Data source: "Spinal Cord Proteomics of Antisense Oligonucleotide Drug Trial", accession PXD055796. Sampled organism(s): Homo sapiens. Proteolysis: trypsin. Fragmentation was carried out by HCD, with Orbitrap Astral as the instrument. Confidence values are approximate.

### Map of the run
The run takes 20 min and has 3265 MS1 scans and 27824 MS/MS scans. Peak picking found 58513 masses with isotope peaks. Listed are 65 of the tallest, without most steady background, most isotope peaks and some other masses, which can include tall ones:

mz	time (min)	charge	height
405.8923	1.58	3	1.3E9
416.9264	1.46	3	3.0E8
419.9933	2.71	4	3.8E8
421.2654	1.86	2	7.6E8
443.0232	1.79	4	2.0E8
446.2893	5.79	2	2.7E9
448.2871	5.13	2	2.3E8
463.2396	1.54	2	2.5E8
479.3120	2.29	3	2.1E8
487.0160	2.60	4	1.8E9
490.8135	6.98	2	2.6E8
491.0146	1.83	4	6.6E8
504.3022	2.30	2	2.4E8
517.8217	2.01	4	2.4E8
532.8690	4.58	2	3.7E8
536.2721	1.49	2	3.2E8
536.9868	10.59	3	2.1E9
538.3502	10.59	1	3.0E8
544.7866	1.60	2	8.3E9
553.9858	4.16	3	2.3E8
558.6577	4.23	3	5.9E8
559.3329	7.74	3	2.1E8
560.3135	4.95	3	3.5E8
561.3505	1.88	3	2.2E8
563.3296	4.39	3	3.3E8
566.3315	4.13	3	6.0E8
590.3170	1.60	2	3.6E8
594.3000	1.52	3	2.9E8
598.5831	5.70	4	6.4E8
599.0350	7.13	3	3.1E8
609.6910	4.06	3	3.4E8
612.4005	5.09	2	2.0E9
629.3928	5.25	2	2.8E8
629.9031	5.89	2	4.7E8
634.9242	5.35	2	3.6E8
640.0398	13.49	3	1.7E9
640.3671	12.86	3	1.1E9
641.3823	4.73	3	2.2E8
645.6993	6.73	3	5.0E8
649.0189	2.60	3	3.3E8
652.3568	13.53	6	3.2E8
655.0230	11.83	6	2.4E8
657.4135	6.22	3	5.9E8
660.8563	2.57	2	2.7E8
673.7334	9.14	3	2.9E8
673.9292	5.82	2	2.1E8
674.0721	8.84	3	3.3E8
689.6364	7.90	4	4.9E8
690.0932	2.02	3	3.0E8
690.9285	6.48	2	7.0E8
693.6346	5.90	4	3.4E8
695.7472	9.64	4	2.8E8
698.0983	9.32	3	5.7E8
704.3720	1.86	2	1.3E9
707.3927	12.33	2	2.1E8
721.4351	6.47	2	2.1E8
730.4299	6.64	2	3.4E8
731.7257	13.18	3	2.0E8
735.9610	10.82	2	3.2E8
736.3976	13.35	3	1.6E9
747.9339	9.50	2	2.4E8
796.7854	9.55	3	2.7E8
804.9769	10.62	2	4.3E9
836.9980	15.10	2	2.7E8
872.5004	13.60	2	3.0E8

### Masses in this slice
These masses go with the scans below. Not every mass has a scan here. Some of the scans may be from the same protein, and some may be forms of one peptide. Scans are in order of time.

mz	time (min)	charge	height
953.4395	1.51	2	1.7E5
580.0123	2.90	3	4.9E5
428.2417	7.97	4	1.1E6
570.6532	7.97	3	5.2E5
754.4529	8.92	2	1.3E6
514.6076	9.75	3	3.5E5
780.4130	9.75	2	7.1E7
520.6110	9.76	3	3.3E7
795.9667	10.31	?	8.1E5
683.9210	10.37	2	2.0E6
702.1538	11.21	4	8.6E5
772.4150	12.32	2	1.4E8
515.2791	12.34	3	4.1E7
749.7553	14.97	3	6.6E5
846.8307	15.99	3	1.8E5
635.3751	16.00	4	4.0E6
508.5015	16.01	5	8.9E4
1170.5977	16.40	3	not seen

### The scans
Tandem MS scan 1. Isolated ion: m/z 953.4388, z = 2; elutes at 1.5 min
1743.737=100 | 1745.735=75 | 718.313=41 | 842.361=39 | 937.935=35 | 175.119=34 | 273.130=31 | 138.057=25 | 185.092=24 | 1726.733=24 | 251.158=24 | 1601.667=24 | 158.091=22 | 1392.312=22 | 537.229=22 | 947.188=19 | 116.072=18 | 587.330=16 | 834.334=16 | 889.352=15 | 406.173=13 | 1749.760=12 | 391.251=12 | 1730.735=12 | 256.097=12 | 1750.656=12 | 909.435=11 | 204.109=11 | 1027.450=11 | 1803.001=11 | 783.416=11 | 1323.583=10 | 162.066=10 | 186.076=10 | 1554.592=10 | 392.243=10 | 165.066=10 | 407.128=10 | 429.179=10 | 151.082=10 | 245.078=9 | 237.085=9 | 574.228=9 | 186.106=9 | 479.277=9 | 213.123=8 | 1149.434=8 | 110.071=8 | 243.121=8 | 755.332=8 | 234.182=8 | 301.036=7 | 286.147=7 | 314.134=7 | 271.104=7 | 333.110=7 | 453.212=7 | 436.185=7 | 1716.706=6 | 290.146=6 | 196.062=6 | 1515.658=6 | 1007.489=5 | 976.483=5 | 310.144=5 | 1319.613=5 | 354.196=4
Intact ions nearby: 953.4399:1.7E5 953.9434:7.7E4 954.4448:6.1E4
Peptide matches:
  [+304.2071]-SSSPSEQGSNSTYDR (confidence 99%)
Source protein: Discoidin domain-containing receptor 2 (DDR2, Q16832)
Labelled peaks: {"y7": 842.361, "y1": 175.119, "y1-NH3": 158.091, "y4-NH3": 537.229, "y9": 1027.450, "b1": 392.243, "b2": 479.277, "y6": 755.332, "y3": 453.212, "y3-NH3": 436.185, "y2": 290.146, "b7": 1007.489}

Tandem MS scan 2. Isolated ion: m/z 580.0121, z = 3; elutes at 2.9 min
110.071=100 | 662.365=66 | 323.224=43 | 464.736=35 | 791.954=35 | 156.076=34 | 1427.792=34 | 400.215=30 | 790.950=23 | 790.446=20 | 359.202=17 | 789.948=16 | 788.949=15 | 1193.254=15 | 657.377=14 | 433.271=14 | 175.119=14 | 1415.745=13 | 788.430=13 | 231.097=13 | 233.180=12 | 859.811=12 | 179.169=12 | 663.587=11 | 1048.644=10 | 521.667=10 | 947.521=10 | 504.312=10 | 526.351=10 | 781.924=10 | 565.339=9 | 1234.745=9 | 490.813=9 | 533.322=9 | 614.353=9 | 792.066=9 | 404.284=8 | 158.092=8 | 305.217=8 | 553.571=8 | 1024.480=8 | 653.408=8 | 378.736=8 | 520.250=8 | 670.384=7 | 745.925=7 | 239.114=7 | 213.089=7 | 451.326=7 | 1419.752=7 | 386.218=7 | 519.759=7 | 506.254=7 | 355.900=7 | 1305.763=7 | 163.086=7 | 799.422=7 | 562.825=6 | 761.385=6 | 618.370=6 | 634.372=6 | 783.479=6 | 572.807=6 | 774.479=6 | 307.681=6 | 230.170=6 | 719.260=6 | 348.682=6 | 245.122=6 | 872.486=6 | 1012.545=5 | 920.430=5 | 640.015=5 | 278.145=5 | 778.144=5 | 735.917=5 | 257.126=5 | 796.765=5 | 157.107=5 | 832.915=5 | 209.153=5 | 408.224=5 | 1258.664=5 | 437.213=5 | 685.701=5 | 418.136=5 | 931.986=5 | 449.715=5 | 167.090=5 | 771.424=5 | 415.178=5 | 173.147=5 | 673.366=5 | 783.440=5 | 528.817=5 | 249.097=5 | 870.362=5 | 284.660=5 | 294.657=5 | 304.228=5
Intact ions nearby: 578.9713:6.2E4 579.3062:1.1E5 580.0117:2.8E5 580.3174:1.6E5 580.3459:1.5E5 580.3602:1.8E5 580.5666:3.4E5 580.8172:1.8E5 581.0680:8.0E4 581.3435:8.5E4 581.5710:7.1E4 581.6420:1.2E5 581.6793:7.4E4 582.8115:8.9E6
Peptide matches:
  [+304.2071]-QAWTGVK[+304.2071]PSR (confidence 80%)
Source protein: MAP6 domain-containing protein 1 (MAP6D1, Q9H9H5), if the peptide is right
Labelled peaks: {"y3": 359.202, "b1": 433.271, "y1": 175.119, "y7": 1048.644, "b6": 947.521, "b2": 504.312, "y8": 1234.745, "y1-NH3": 158.092, "whole tag": 305.217, "y9": 1305.763, "y4-NH3": 774.479, "y2-NH3": 245.122, "y1-H2O": 157.107, "b3-NH3": 673.366}

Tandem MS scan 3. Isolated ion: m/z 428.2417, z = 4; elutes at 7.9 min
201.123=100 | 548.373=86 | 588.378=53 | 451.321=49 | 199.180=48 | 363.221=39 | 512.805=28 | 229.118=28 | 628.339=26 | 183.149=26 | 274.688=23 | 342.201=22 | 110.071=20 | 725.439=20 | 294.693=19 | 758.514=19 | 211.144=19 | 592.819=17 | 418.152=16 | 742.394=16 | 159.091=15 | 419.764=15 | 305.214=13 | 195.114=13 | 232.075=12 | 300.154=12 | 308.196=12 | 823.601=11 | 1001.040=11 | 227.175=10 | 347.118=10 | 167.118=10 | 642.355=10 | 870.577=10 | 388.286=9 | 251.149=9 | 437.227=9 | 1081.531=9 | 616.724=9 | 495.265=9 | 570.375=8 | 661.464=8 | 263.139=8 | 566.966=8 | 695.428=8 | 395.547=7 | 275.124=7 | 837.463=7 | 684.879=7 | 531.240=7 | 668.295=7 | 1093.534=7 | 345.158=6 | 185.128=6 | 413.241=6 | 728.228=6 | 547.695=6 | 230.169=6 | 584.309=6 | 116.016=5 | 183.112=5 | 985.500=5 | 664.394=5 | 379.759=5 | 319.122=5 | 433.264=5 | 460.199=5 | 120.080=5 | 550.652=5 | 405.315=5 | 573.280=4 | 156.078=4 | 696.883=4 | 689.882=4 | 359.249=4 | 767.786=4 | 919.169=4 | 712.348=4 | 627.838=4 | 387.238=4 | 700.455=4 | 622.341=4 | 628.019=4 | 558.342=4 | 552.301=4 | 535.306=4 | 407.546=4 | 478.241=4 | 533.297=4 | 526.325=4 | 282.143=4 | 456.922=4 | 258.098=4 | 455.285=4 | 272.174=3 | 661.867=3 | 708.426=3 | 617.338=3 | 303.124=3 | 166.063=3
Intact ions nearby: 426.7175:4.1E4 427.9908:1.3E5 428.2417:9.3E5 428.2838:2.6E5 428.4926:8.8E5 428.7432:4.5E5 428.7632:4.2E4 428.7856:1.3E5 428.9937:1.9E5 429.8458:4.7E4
Peptide matches:
  LLDIAC[+57.0215]WIHHK[+304.2071] (confidence 99%)
Source protein: Cathepsin D (CTSD, P07339)
Labelled peaks: {"y2": 588.378, "y1": 451.321, "a2": 199.180, "y3(2+)": 363.221, "y5(2+)": 512.805, "y7(2+)": 628.339, "b3": 342.201, "imm. H": 110.071, "y3": 725.439, "y2(2+)": 294.693, "y6(2+)": 592.819, "int AC[+57.0215]W": 418.152, "y9(2+)": 742.394, "imm. W": 159.091, "y4(2+)": 419.764, "whole tag": 305.214, "int DIA": 300.154, "b2": 227.175, "int WIH": 437.227, "y9(3+)": 495.265, "y6(3+)": 395.547, "y8(2+)": 684.879, "int IAC[+57.0215]W": 531.240, "int IAC[+57.0215]": 345.158, "int LDIA": 413.241, "y6-NH3(2+)": 584.309, "int C[+57.0215]WI": 460.199, "b5": 526.325, "y8(3+)": 456.922, "b4": 455.285}

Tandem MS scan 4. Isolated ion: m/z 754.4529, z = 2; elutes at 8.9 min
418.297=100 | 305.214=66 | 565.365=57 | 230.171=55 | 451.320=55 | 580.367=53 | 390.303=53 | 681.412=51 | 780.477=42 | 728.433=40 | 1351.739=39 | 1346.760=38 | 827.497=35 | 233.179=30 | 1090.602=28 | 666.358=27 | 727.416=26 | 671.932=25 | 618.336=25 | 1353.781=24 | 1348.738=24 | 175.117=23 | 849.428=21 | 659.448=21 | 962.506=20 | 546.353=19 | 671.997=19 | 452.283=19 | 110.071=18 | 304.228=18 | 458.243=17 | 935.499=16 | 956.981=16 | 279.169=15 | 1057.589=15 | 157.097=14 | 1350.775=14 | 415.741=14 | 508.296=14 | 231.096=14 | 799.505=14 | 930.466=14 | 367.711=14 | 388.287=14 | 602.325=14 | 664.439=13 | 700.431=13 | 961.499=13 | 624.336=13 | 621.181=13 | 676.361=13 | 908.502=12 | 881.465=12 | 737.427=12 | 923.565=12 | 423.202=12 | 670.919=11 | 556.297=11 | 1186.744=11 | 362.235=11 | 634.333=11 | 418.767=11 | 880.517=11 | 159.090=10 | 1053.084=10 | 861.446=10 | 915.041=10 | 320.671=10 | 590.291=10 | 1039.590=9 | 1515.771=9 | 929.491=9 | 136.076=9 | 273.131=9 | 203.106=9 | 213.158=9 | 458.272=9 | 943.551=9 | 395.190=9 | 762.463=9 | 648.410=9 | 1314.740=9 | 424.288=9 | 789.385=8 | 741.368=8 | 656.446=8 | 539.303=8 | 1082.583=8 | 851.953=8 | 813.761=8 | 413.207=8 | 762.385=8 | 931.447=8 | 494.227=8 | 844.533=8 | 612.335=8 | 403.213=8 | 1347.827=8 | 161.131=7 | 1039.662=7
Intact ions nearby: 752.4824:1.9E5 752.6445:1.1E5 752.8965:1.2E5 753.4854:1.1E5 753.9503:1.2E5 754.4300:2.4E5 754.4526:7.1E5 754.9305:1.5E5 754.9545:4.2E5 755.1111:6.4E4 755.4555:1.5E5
Peptide matches:
  [+304.2071]-IFYVTEK[+304.2071] (confidence 99%)
Source protein: Cytoplasmic phosphatidylinositol transfer protein 1 (PITPNC1, Q9UKF7)
Labelled peaks: {"b1": 418.297, "whole tag": 305.214, "b2": 565.365, "y1": 451.320, "y2": 580.367, "a1": 390.303, "y3": 681.412, "y4": 780.477, "b3": 728.433, "b4": 827.497, "y6": 1090.602, "b6": 1057.589, "a4": 799.505, "a3": 700.431, "b6-H2O": 1039.590, "imm. Y": 136.076, "y5": 943.551, "y4-H2O": 762.463}

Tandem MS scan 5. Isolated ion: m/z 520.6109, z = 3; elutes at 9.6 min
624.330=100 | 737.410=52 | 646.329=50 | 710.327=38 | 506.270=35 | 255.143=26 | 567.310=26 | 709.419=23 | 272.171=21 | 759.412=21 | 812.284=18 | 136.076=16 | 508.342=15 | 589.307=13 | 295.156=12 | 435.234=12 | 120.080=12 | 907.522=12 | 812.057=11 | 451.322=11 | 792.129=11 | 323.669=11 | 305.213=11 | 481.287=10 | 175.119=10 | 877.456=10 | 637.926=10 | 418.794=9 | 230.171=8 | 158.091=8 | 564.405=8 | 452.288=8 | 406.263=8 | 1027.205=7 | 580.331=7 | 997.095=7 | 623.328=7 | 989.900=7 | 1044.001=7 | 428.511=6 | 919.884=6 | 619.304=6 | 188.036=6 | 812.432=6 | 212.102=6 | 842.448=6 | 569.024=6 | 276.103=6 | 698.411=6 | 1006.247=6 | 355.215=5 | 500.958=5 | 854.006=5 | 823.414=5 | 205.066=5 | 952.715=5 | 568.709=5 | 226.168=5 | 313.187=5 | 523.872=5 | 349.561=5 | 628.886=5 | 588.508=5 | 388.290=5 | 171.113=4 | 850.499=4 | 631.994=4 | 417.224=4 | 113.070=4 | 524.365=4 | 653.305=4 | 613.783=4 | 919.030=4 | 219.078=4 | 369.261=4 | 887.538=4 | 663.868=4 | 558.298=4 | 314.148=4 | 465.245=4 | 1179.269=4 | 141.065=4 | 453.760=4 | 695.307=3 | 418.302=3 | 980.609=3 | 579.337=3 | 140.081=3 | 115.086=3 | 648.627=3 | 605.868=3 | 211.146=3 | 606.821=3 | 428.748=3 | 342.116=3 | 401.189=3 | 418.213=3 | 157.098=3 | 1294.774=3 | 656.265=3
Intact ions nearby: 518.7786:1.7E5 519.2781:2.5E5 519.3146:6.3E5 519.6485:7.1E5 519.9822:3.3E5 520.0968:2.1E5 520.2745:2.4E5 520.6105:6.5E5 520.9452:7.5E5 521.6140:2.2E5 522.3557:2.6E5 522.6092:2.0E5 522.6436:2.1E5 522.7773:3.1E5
Peptide matches:
  [+304.2071]-FDGILGM[+15.9949]AYPR (confidence 99%)
Source protein: Cathepsin D (CTSD, P07339)
Labelled peaks: {"b3": 624.330, "b4": 737.410, "y6-CH4SO": 646.329, "y6": 710.327, "y4": 506.270, "y2-NH3": 255.143, "b2": 567.310, "a4": 709.419, "y2": 272.171, "y7-CH4SO": 759.412, "imm. Y": 136.076, "y5-CH4SO": 589.307, "y3": 435.234, "imm. F": 120.080, "b6": 907.522, "whole tag": 305.213, "y1": 175.119, "y1-NH3": 158.091, "b1": 452.288, "int GM[+15.9949]A": 276.103, "y7": 823.414, "int GM[+15.9949]": 205.066, "int GI": 171.113, "b5": 850.499, "y3-H2O": 417.224, "y5": 653.305, "int M[+15.9949]A": 219.078, "y3-NH3": 418.213}

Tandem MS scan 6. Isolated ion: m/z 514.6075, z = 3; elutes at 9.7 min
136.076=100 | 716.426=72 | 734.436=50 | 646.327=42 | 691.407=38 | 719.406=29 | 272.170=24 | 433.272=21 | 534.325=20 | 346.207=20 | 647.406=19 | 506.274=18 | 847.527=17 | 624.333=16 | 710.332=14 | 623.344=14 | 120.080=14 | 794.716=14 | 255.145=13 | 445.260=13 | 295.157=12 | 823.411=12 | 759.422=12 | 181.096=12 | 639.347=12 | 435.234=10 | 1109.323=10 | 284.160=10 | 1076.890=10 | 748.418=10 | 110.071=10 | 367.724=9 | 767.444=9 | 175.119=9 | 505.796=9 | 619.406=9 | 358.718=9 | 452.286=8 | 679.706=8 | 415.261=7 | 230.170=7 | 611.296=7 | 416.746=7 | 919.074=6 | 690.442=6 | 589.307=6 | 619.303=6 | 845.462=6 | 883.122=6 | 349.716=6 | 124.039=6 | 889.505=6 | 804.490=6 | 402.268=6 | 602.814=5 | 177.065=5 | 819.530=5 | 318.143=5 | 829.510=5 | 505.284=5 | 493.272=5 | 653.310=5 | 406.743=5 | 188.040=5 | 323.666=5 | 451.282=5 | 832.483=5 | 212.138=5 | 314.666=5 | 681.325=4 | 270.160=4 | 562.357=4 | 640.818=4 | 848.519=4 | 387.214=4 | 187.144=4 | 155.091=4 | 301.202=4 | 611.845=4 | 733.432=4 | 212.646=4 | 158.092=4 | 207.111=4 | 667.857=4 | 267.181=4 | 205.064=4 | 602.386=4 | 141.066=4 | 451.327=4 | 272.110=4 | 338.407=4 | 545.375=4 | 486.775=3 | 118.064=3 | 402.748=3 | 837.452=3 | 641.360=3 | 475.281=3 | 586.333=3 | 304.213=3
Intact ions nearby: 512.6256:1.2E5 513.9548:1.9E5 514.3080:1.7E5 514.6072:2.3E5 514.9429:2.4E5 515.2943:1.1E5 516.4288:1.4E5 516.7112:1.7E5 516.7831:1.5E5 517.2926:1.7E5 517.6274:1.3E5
Peptide matches: no confident match

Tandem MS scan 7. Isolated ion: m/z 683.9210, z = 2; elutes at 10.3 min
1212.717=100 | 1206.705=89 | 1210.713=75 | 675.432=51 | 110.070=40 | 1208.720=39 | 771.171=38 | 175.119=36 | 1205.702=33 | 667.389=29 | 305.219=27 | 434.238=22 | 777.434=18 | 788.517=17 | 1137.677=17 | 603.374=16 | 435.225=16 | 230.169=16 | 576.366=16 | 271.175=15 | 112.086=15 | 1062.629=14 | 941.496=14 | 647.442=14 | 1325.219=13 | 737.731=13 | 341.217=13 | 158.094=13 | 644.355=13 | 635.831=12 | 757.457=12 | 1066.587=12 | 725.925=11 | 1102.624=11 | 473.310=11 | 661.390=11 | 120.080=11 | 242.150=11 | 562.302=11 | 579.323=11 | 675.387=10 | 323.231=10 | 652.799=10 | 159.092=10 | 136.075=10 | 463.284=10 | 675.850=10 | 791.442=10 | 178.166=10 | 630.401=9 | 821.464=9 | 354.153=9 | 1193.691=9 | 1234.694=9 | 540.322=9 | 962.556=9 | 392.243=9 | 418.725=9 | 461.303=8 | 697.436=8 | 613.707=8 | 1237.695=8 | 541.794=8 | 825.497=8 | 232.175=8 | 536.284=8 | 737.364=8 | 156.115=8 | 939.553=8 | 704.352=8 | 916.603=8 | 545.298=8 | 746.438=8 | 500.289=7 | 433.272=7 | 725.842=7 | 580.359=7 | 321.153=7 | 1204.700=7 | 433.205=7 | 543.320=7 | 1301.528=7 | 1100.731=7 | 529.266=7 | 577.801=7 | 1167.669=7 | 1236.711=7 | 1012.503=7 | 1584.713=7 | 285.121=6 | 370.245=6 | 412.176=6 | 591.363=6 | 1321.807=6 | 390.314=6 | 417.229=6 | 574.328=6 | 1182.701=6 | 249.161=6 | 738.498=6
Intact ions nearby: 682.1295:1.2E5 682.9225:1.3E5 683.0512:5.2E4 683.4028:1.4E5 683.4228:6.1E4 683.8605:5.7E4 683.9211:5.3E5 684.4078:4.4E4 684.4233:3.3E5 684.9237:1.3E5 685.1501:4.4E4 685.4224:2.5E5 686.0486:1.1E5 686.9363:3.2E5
Peptide matches:
  [+304.2071]-SALVLQYLR (confidence 99%)
Source protein: Coagulation factor IX (F9, P00740)
Labelled peaks: {"b4": 675.432, "y1": 175.119, "y3-NH3": 434.238, "b5": 788.517, "b3": 576.366, "y2-NH3": 271.175, "imm. R-NH3": 112.086, "a4": 647.442, "y1-NH3": 158.094, "y4-NH3": 562.302, "y4": 579.323, "y5-NH3": 675.387, "imm. Y": 136.075, "b2": 463.284, "b1": 392.243}

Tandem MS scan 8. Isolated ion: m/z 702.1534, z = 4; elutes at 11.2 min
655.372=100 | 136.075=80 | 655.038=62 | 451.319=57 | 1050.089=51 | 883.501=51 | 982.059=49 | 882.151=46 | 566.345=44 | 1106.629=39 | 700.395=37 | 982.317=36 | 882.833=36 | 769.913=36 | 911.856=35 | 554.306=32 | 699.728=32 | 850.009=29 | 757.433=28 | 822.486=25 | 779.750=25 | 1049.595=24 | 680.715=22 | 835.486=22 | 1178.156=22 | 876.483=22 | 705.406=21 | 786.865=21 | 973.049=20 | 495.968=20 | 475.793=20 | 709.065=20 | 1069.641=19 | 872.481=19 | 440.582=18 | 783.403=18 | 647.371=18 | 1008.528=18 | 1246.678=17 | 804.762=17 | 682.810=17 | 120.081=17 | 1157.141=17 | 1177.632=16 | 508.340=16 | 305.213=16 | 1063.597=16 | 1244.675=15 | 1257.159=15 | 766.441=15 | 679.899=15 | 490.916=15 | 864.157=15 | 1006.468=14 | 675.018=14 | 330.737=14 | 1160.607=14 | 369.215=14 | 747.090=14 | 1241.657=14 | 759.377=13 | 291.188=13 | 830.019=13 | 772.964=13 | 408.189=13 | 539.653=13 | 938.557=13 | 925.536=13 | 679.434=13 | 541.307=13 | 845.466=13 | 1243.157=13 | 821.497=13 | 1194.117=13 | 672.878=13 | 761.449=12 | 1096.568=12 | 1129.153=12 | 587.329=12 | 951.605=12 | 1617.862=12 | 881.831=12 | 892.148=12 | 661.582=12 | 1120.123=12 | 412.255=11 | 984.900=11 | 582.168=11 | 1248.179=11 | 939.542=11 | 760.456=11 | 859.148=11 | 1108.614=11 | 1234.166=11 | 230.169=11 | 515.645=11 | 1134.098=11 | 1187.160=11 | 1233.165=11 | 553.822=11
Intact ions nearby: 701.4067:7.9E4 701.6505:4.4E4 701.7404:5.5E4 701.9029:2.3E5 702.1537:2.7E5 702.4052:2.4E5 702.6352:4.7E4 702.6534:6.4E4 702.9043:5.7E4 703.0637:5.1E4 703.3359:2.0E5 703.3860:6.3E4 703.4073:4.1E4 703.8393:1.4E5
Peptide matches:
  [+304.2071]-RFEQLELRPVLYNYLDK[+304.2071] via the M+1 peak (confidence 55%)
Source protein: Complement C4-A (C4A, P0C0L4) (or a close relative), if the peptide is right
Labelled peaks: {"b13(3+) iso1": 655.372, "imm. Y": 136.075, "b13(3+)": 655.038, "y1": 451.319, "b13(2+)": 982.059, "y2": 566.345, "b6(2+)": 554.306, "b13-H2O(2+)": 973.049, "y13(3+)": 647.371, "imm. F": 120.081, "b16(2+)": 1177.632, "whole tag": 305.213, "b14(2+)": 1063.597, "b8-H2O(2+)": 679.899, "b3(2+)": 369.215, "b15(3+)": 747.090, "y3": 679.434, "b15(2+)": 1120.123}

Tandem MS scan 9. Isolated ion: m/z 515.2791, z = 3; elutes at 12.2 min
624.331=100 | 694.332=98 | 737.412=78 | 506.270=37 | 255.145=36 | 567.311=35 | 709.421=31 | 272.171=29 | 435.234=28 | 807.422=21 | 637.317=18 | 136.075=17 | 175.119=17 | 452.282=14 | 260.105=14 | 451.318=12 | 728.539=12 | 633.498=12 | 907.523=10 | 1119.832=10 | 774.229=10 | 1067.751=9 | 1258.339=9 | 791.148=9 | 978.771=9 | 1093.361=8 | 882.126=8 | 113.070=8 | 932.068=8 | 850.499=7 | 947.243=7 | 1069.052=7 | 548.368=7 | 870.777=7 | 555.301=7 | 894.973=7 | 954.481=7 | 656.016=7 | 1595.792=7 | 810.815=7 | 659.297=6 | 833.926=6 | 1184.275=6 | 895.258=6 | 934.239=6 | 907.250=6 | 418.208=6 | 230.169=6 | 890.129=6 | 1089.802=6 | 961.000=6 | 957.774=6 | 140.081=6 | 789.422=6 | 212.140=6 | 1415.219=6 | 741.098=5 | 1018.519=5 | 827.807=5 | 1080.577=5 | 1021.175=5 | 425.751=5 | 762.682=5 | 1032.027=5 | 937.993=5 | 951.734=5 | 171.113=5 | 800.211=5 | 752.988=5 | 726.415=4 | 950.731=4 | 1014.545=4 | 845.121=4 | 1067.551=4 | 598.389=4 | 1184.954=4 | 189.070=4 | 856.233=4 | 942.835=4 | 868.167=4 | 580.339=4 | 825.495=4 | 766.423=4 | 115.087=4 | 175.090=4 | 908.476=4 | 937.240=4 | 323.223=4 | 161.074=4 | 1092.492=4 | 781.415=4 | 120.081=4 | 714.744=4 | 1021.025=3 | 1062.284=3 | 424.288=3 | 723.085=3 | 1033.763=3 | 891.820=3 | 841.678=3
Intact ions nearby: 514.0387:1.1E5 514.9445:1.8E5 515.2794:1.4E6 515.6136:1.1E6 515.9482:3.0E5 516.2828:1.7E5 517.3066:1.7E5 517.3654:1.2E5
Against scan 5, this peptide measures about 16.00 Da lighter. The peaks in common include that scan's b3, b4, b5, b6, y1, y2, y3 and y4. Shifted by that mass: that scan's y5 to 637.317, y6 to 694.332, y7 to 807.422.
Peptide matches:
  [+304.2071]-FDGILGMAYPR (confidence 99%)
Source protein: Cathepsin D (CTSD, P07339)
Labelled peaks: {"b3": 624.331, "y6": 694.332, "b4": 737.412, "y4": 506.270, "y2-NH3": 255.145, "b2": 567.311, "a4": 709.421, "y2": 272.171, "y3": 435.234, "y7": 807.422, "y5": 637.317, "imm. Y": 136.075, "y1": 175.119, "b1": 452.282, "int GMA": 260.105, "b6": 907.523, "b5": 850.499, "y3-NH3": 418.208, "int GI": 171.113, "int GM": 189.070, "int GM-CO": 161.074, "imm. F": 120.081, "a1": 424.288}

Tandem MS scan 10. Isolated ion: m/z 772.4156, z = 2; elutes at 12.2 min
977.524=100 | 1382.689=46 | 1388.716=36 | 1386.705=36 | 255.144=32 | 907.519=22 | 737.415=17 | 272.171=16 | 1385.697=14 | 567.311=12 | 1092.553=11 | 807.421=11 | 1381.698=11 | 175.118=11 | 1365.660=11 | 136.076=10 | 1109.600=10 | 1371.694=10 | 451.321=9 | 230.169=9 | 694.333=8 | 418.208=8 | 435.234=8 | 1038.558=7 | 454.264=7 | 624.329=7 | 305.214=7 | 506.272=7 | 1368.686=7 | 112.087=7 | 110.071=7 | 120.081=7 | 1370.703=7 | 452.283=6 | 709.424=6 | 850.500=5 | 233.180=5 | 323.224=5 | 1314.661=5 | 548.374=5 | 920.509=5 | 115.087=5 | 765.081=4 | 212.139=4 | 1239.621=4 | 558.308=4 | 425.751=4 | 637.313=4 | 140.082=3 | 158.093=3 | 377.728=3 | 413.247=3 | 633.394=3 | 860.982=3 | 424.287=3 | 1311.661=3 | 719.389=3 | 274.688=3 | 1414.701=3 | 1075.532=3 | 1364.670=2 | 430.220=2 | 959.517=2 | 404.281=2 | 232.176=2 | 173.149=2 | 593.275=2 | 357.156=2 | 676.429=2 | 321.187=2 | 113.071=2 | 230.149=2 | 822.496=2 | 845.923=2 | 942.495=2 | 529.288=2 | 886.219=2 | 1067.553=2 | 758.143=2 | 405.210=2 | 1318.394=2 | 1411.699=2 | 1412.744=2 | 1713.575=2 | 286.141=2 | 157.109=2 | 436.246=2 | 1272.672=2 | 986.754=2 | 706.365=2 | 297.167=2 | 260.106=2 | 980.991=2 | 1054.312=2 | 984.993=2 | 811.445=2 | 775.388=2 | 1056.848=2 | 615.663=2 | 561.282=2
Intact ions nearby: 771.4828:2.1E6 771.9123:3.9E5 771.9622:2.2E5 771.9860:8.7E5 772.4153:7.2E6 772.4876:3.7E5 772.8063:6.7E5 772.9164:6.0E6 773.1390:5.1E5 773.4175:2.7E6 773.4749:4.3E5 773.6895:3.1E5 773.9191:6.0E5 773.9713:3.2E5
The same neutral mass as scan 9, in a different charge state and at about the same time. The peaks in common include scan 9's b6, y1, y2, y3, y4, y5, y6 and y7.
Peptide matches:
  [+304.2071]-FDGILGMAYPR (confidence 99%)
Source protein: Cathepsin D (CTSD, P07339)
Labelled peaks: {"y9": 977.524, "y2-NH3": 255.144, "b6": 907.519, "b4": 737.415, "y2": 272.171, "b2": 567.311, "y10": 1092.553, "y7": 807.421, "y1": 175.118, "imm. Y": 136.076, "b8": 1109.600, "y6": 694.333, "y3-NH3": 418.208, "y3": 435.234, "b7": 1038.558, "b3": 624.329, "whole tag": 305.214, "y4": 506.272, "imm. R-NH3": 112.087, "imm. F": 120.081, "b1": 452.283, "a4": 709.424, "b5": 850.500, "y8": 920.509, "y5": 637.313, "y1-NH3": 158.093, "a1": 424.287, "y10-NH3": 1075.532, "int DGI": 286.141, "y1-H2O": 157.109, "b9": 1272.672, "int GMA": 260.106}

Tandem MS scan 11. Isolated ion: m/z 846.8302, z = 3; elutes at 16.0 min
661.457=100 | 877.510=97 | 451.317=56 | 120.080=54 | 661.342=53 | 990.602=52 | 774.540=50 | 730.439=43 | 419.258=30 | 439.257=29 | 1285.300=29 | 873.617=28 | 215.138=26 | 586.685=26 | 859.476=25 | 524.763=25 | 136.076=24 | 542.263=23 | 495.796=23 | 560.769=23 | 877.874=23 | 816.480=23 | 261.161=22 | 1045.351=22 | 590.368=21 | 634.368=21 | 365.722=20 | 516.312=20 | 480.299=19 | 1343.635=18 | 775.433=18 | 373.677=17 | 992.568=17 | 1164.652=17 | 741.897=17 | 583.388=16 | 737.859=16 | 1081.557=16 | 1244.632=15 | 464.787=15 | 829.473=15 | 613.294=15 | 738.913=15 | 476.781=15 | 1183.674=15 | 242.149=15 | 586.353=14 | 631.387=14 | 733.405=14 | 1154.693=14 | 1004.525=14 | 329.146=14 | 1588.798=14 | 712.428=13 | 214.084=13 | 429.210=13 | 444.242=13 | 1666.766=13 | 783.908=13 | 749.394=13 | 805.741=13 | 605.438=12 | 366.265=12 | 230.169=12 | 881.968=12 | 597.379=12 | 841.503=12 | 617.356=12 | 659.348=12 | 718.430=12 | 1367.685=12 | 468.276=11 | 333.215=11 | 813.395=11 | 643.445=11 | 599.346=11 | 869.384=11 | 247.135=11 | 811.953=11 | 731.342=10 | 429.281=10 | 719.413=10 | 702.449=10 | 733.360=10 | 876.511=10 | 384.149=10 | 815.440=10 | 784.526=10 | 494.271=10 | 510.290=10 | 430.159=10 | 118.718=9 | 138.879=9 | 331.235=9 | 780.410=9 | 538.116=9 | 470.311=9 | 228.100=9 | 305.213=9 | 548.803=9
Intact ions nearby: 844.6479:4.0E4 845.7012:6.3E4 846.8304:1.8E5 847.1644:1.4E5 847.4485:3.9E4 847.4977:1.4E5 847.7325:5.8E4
Peptide matches:
  [+304.2071]-NPTLFIFAENDVVIPLK[+304.2071] (confidence 99%)
Source protein: Carboxymethylenebutenolidase homolog (CMBL, Q96DG6)
Labelled peaks: {"y3": 661.457, "b5": 877.510, "y1": 451.317, "imm. F": 120.080, "b6": 990.602, "y4": 774.540, "b4": 730.439, "b1": 419.258, "y5": 873.617, "b2": 516.312, "int NDV": 329.146, "b4-H2O": 712.428, "b3": 617.356, "y3-H2O": 643.445, "b3-H2O": 599.346, "int PTLFIF": 719.413, "a4": 702.449, "int AEND": 430.159, "y3(2+)": 331.235, "whole tag": 305.213}

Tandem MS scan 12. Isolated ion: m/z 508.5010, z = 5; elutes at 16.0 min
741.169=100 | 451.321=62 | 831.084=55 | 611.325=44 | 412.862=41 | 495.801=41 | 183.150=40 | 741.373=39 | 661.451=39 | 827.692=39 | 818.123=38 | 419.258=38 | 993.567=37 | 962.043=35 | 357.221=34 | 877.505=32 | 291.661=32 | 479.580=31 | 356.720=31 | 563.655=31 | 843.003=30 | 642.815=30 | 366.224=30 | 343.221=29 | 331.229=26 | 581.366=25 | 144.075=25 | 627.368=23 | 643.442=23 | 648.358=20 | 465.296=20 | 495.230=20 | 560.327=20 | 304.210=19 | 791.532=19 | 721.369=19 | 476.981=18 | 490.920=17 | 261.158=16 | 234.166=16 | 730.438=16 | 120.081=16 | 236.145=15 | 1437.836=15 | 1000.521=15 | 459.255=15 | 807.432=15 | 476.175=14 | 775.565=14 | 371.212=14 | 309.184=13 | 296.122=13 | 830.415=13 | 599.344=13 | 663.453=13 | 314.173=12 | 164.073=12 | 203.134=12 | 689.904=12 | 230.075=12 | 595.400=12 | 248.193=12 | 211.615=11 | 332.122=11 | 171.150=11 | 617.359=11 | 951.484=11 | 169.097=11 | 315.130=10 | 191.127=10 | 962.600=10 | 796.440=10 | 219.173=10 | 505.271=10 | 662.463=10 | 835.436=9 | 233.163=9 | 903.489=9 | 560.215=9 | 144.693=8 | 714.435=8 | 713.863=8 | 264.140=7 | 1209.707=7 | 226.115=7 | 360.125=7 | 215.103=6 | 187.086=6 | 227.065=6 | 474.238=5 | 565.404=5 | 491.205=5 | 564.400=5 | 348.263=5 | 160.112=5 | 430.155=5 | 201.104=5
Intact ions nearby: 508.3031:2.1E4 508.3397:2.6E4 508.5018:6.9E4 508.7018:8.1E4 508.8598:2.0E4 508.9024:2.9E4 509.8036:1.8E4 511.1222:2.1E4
Same neutral mass as scan 11, at another charge and at about the same time. Recurring here: scan 11's b1, b3, b4, b5, y1, y3 and y3(2+).
Peptide matches:
  [+304.2071]-NPTLFIFAENDVVIPLK[+304.2071] (confidence 90%)
Source protein: Carboxymethylenebutenolidase homolog (CMBL, Q96DG6)
Labelled peaks: {"y1": 451.321, "y3": 661.451, "b1": 419.258, "b5": 877.505, "y3(2+)": 331.229, "y3-H2O": 643.442, "b4": 730.438, "imm. F": 120.081, "b3-H2O": 599.344, "b3": 617.359, "y2": 564.400}

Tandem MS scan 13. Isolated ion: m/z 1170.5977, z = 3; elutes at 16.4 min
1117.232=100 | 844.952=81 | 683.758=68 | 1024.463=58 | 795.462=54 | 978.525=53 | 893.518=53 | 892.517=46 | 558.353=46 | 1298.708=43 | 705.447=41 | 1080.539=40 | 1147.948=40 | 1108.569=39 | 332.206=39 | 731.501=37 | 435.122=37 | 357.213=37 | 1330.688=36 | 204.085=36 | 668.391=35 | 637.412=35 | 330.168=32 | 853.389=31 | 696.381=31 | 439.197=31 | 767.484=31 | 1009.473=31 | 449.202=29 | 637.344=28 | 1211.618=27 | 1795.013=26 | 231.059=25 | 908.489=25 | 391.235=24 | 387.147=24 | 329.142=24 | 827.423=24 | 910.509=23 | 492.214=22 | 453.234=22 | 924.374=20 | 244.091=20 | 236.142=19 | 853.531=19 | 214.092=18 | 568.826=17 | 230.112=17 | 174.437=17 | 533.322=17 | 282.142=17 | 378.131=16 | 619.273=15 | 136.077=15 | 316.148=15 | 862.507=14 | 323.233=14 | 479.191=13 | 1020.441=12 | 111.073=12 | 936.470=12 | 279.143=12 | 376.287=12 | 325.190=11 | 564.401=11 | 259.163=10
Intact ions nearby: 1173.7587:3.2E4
Peptide matches:
  [+304.2071]-EVYMPSSIFQDDFVIPDISEPGTWK[+304.2071] via the M+1 peak (confidence 90%)
Source protein: Complement C4-A (C4A, P0C0L4) (or a close relative)
Labelled peaks: {"y4": 795.462, "y5 iso1": 893.518, "y5": 892.517, "b7-H2O": 1080.539, "a3": 668.391, "b3": 696.381, "b8": 1211.618, "b4": 827.423, "b2": 533.322, "imm. Y": 136.077}

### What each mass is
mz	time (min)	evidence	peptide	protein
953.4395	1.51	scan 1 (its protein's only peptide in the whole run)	[+304.2071]-SSSPSEQGSNSTYDR	DDR2 (rests on one peptide)
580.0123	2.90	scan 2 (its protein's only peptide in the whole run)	[+304.2071]-QAWTGVK[+304.2071]PSR (uncertain)	MAP6D1, if the peptide is right (rests on one peptide)
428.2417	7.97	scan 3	LLDIAC[+57.0215]WIHHK[+304.2071]	CTSD
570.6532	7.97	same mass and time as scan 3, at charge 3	LLDIAC[+57.0215]WIHHK[+304.2071]	CTSD
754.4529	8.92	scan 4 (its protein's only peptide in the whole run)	[+304.2071]-IFYVTEK[+304.2071]	PITPNC1 (rests on one peptide)
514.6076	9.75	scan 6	unknown	-
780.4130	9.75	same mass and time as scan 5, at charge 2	[+304.2071]-FDGILGM[+15.9949]AYPR	CTSD
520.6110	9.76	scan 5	[+304.2071]-FDGILGM[+15.9949]AYPR	CTSD
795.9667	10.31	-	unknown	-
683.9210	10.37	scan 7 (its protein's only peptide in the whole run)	[+304.2071]-SALVLQYLR	F9 (rests on one peptide)
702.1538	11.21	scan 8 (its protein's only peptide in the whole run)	[+304.2071]-RFEQLELRPVLYNYLDK[+304.2071] via the M+1 peak (uncertain)	C4A (or a close relative), if the peptide is right (rests on one peptide)
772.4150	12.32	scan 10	[+304.2071]-FDGILGMAYPR	CTSD
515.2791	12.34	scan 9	[+304.2071]-FDGILGMAYPR	CTSD
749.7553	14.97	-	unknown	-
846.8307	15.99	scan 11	[+304.2071]-NPTLFIFAENDVVIPLK[+304.2071]	CMBL
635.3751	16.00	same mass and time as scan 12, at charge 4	[+304.2071]-NPTLFIFAENDVVIPLK[+304.2071]	CMBL
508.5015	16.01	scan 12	[+304.2071]-NPTLFIFAENDVVIPLK[+304.2071]	CMBL
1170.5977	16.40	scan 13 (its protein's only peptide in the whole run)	[+304.2071]-EVYMPSSIFQDDFVIPDISEPGTWK[+304.2071] via the M+1 peak	C4A (or a close relative) (rests on one peptide)

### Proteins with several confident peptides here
- Scans 3, 5, 9 and 10: 2 peptides of Cathepsin D (CTSD, P07339). These scans cover residues 112-122 and 195-205 of its 412 residues.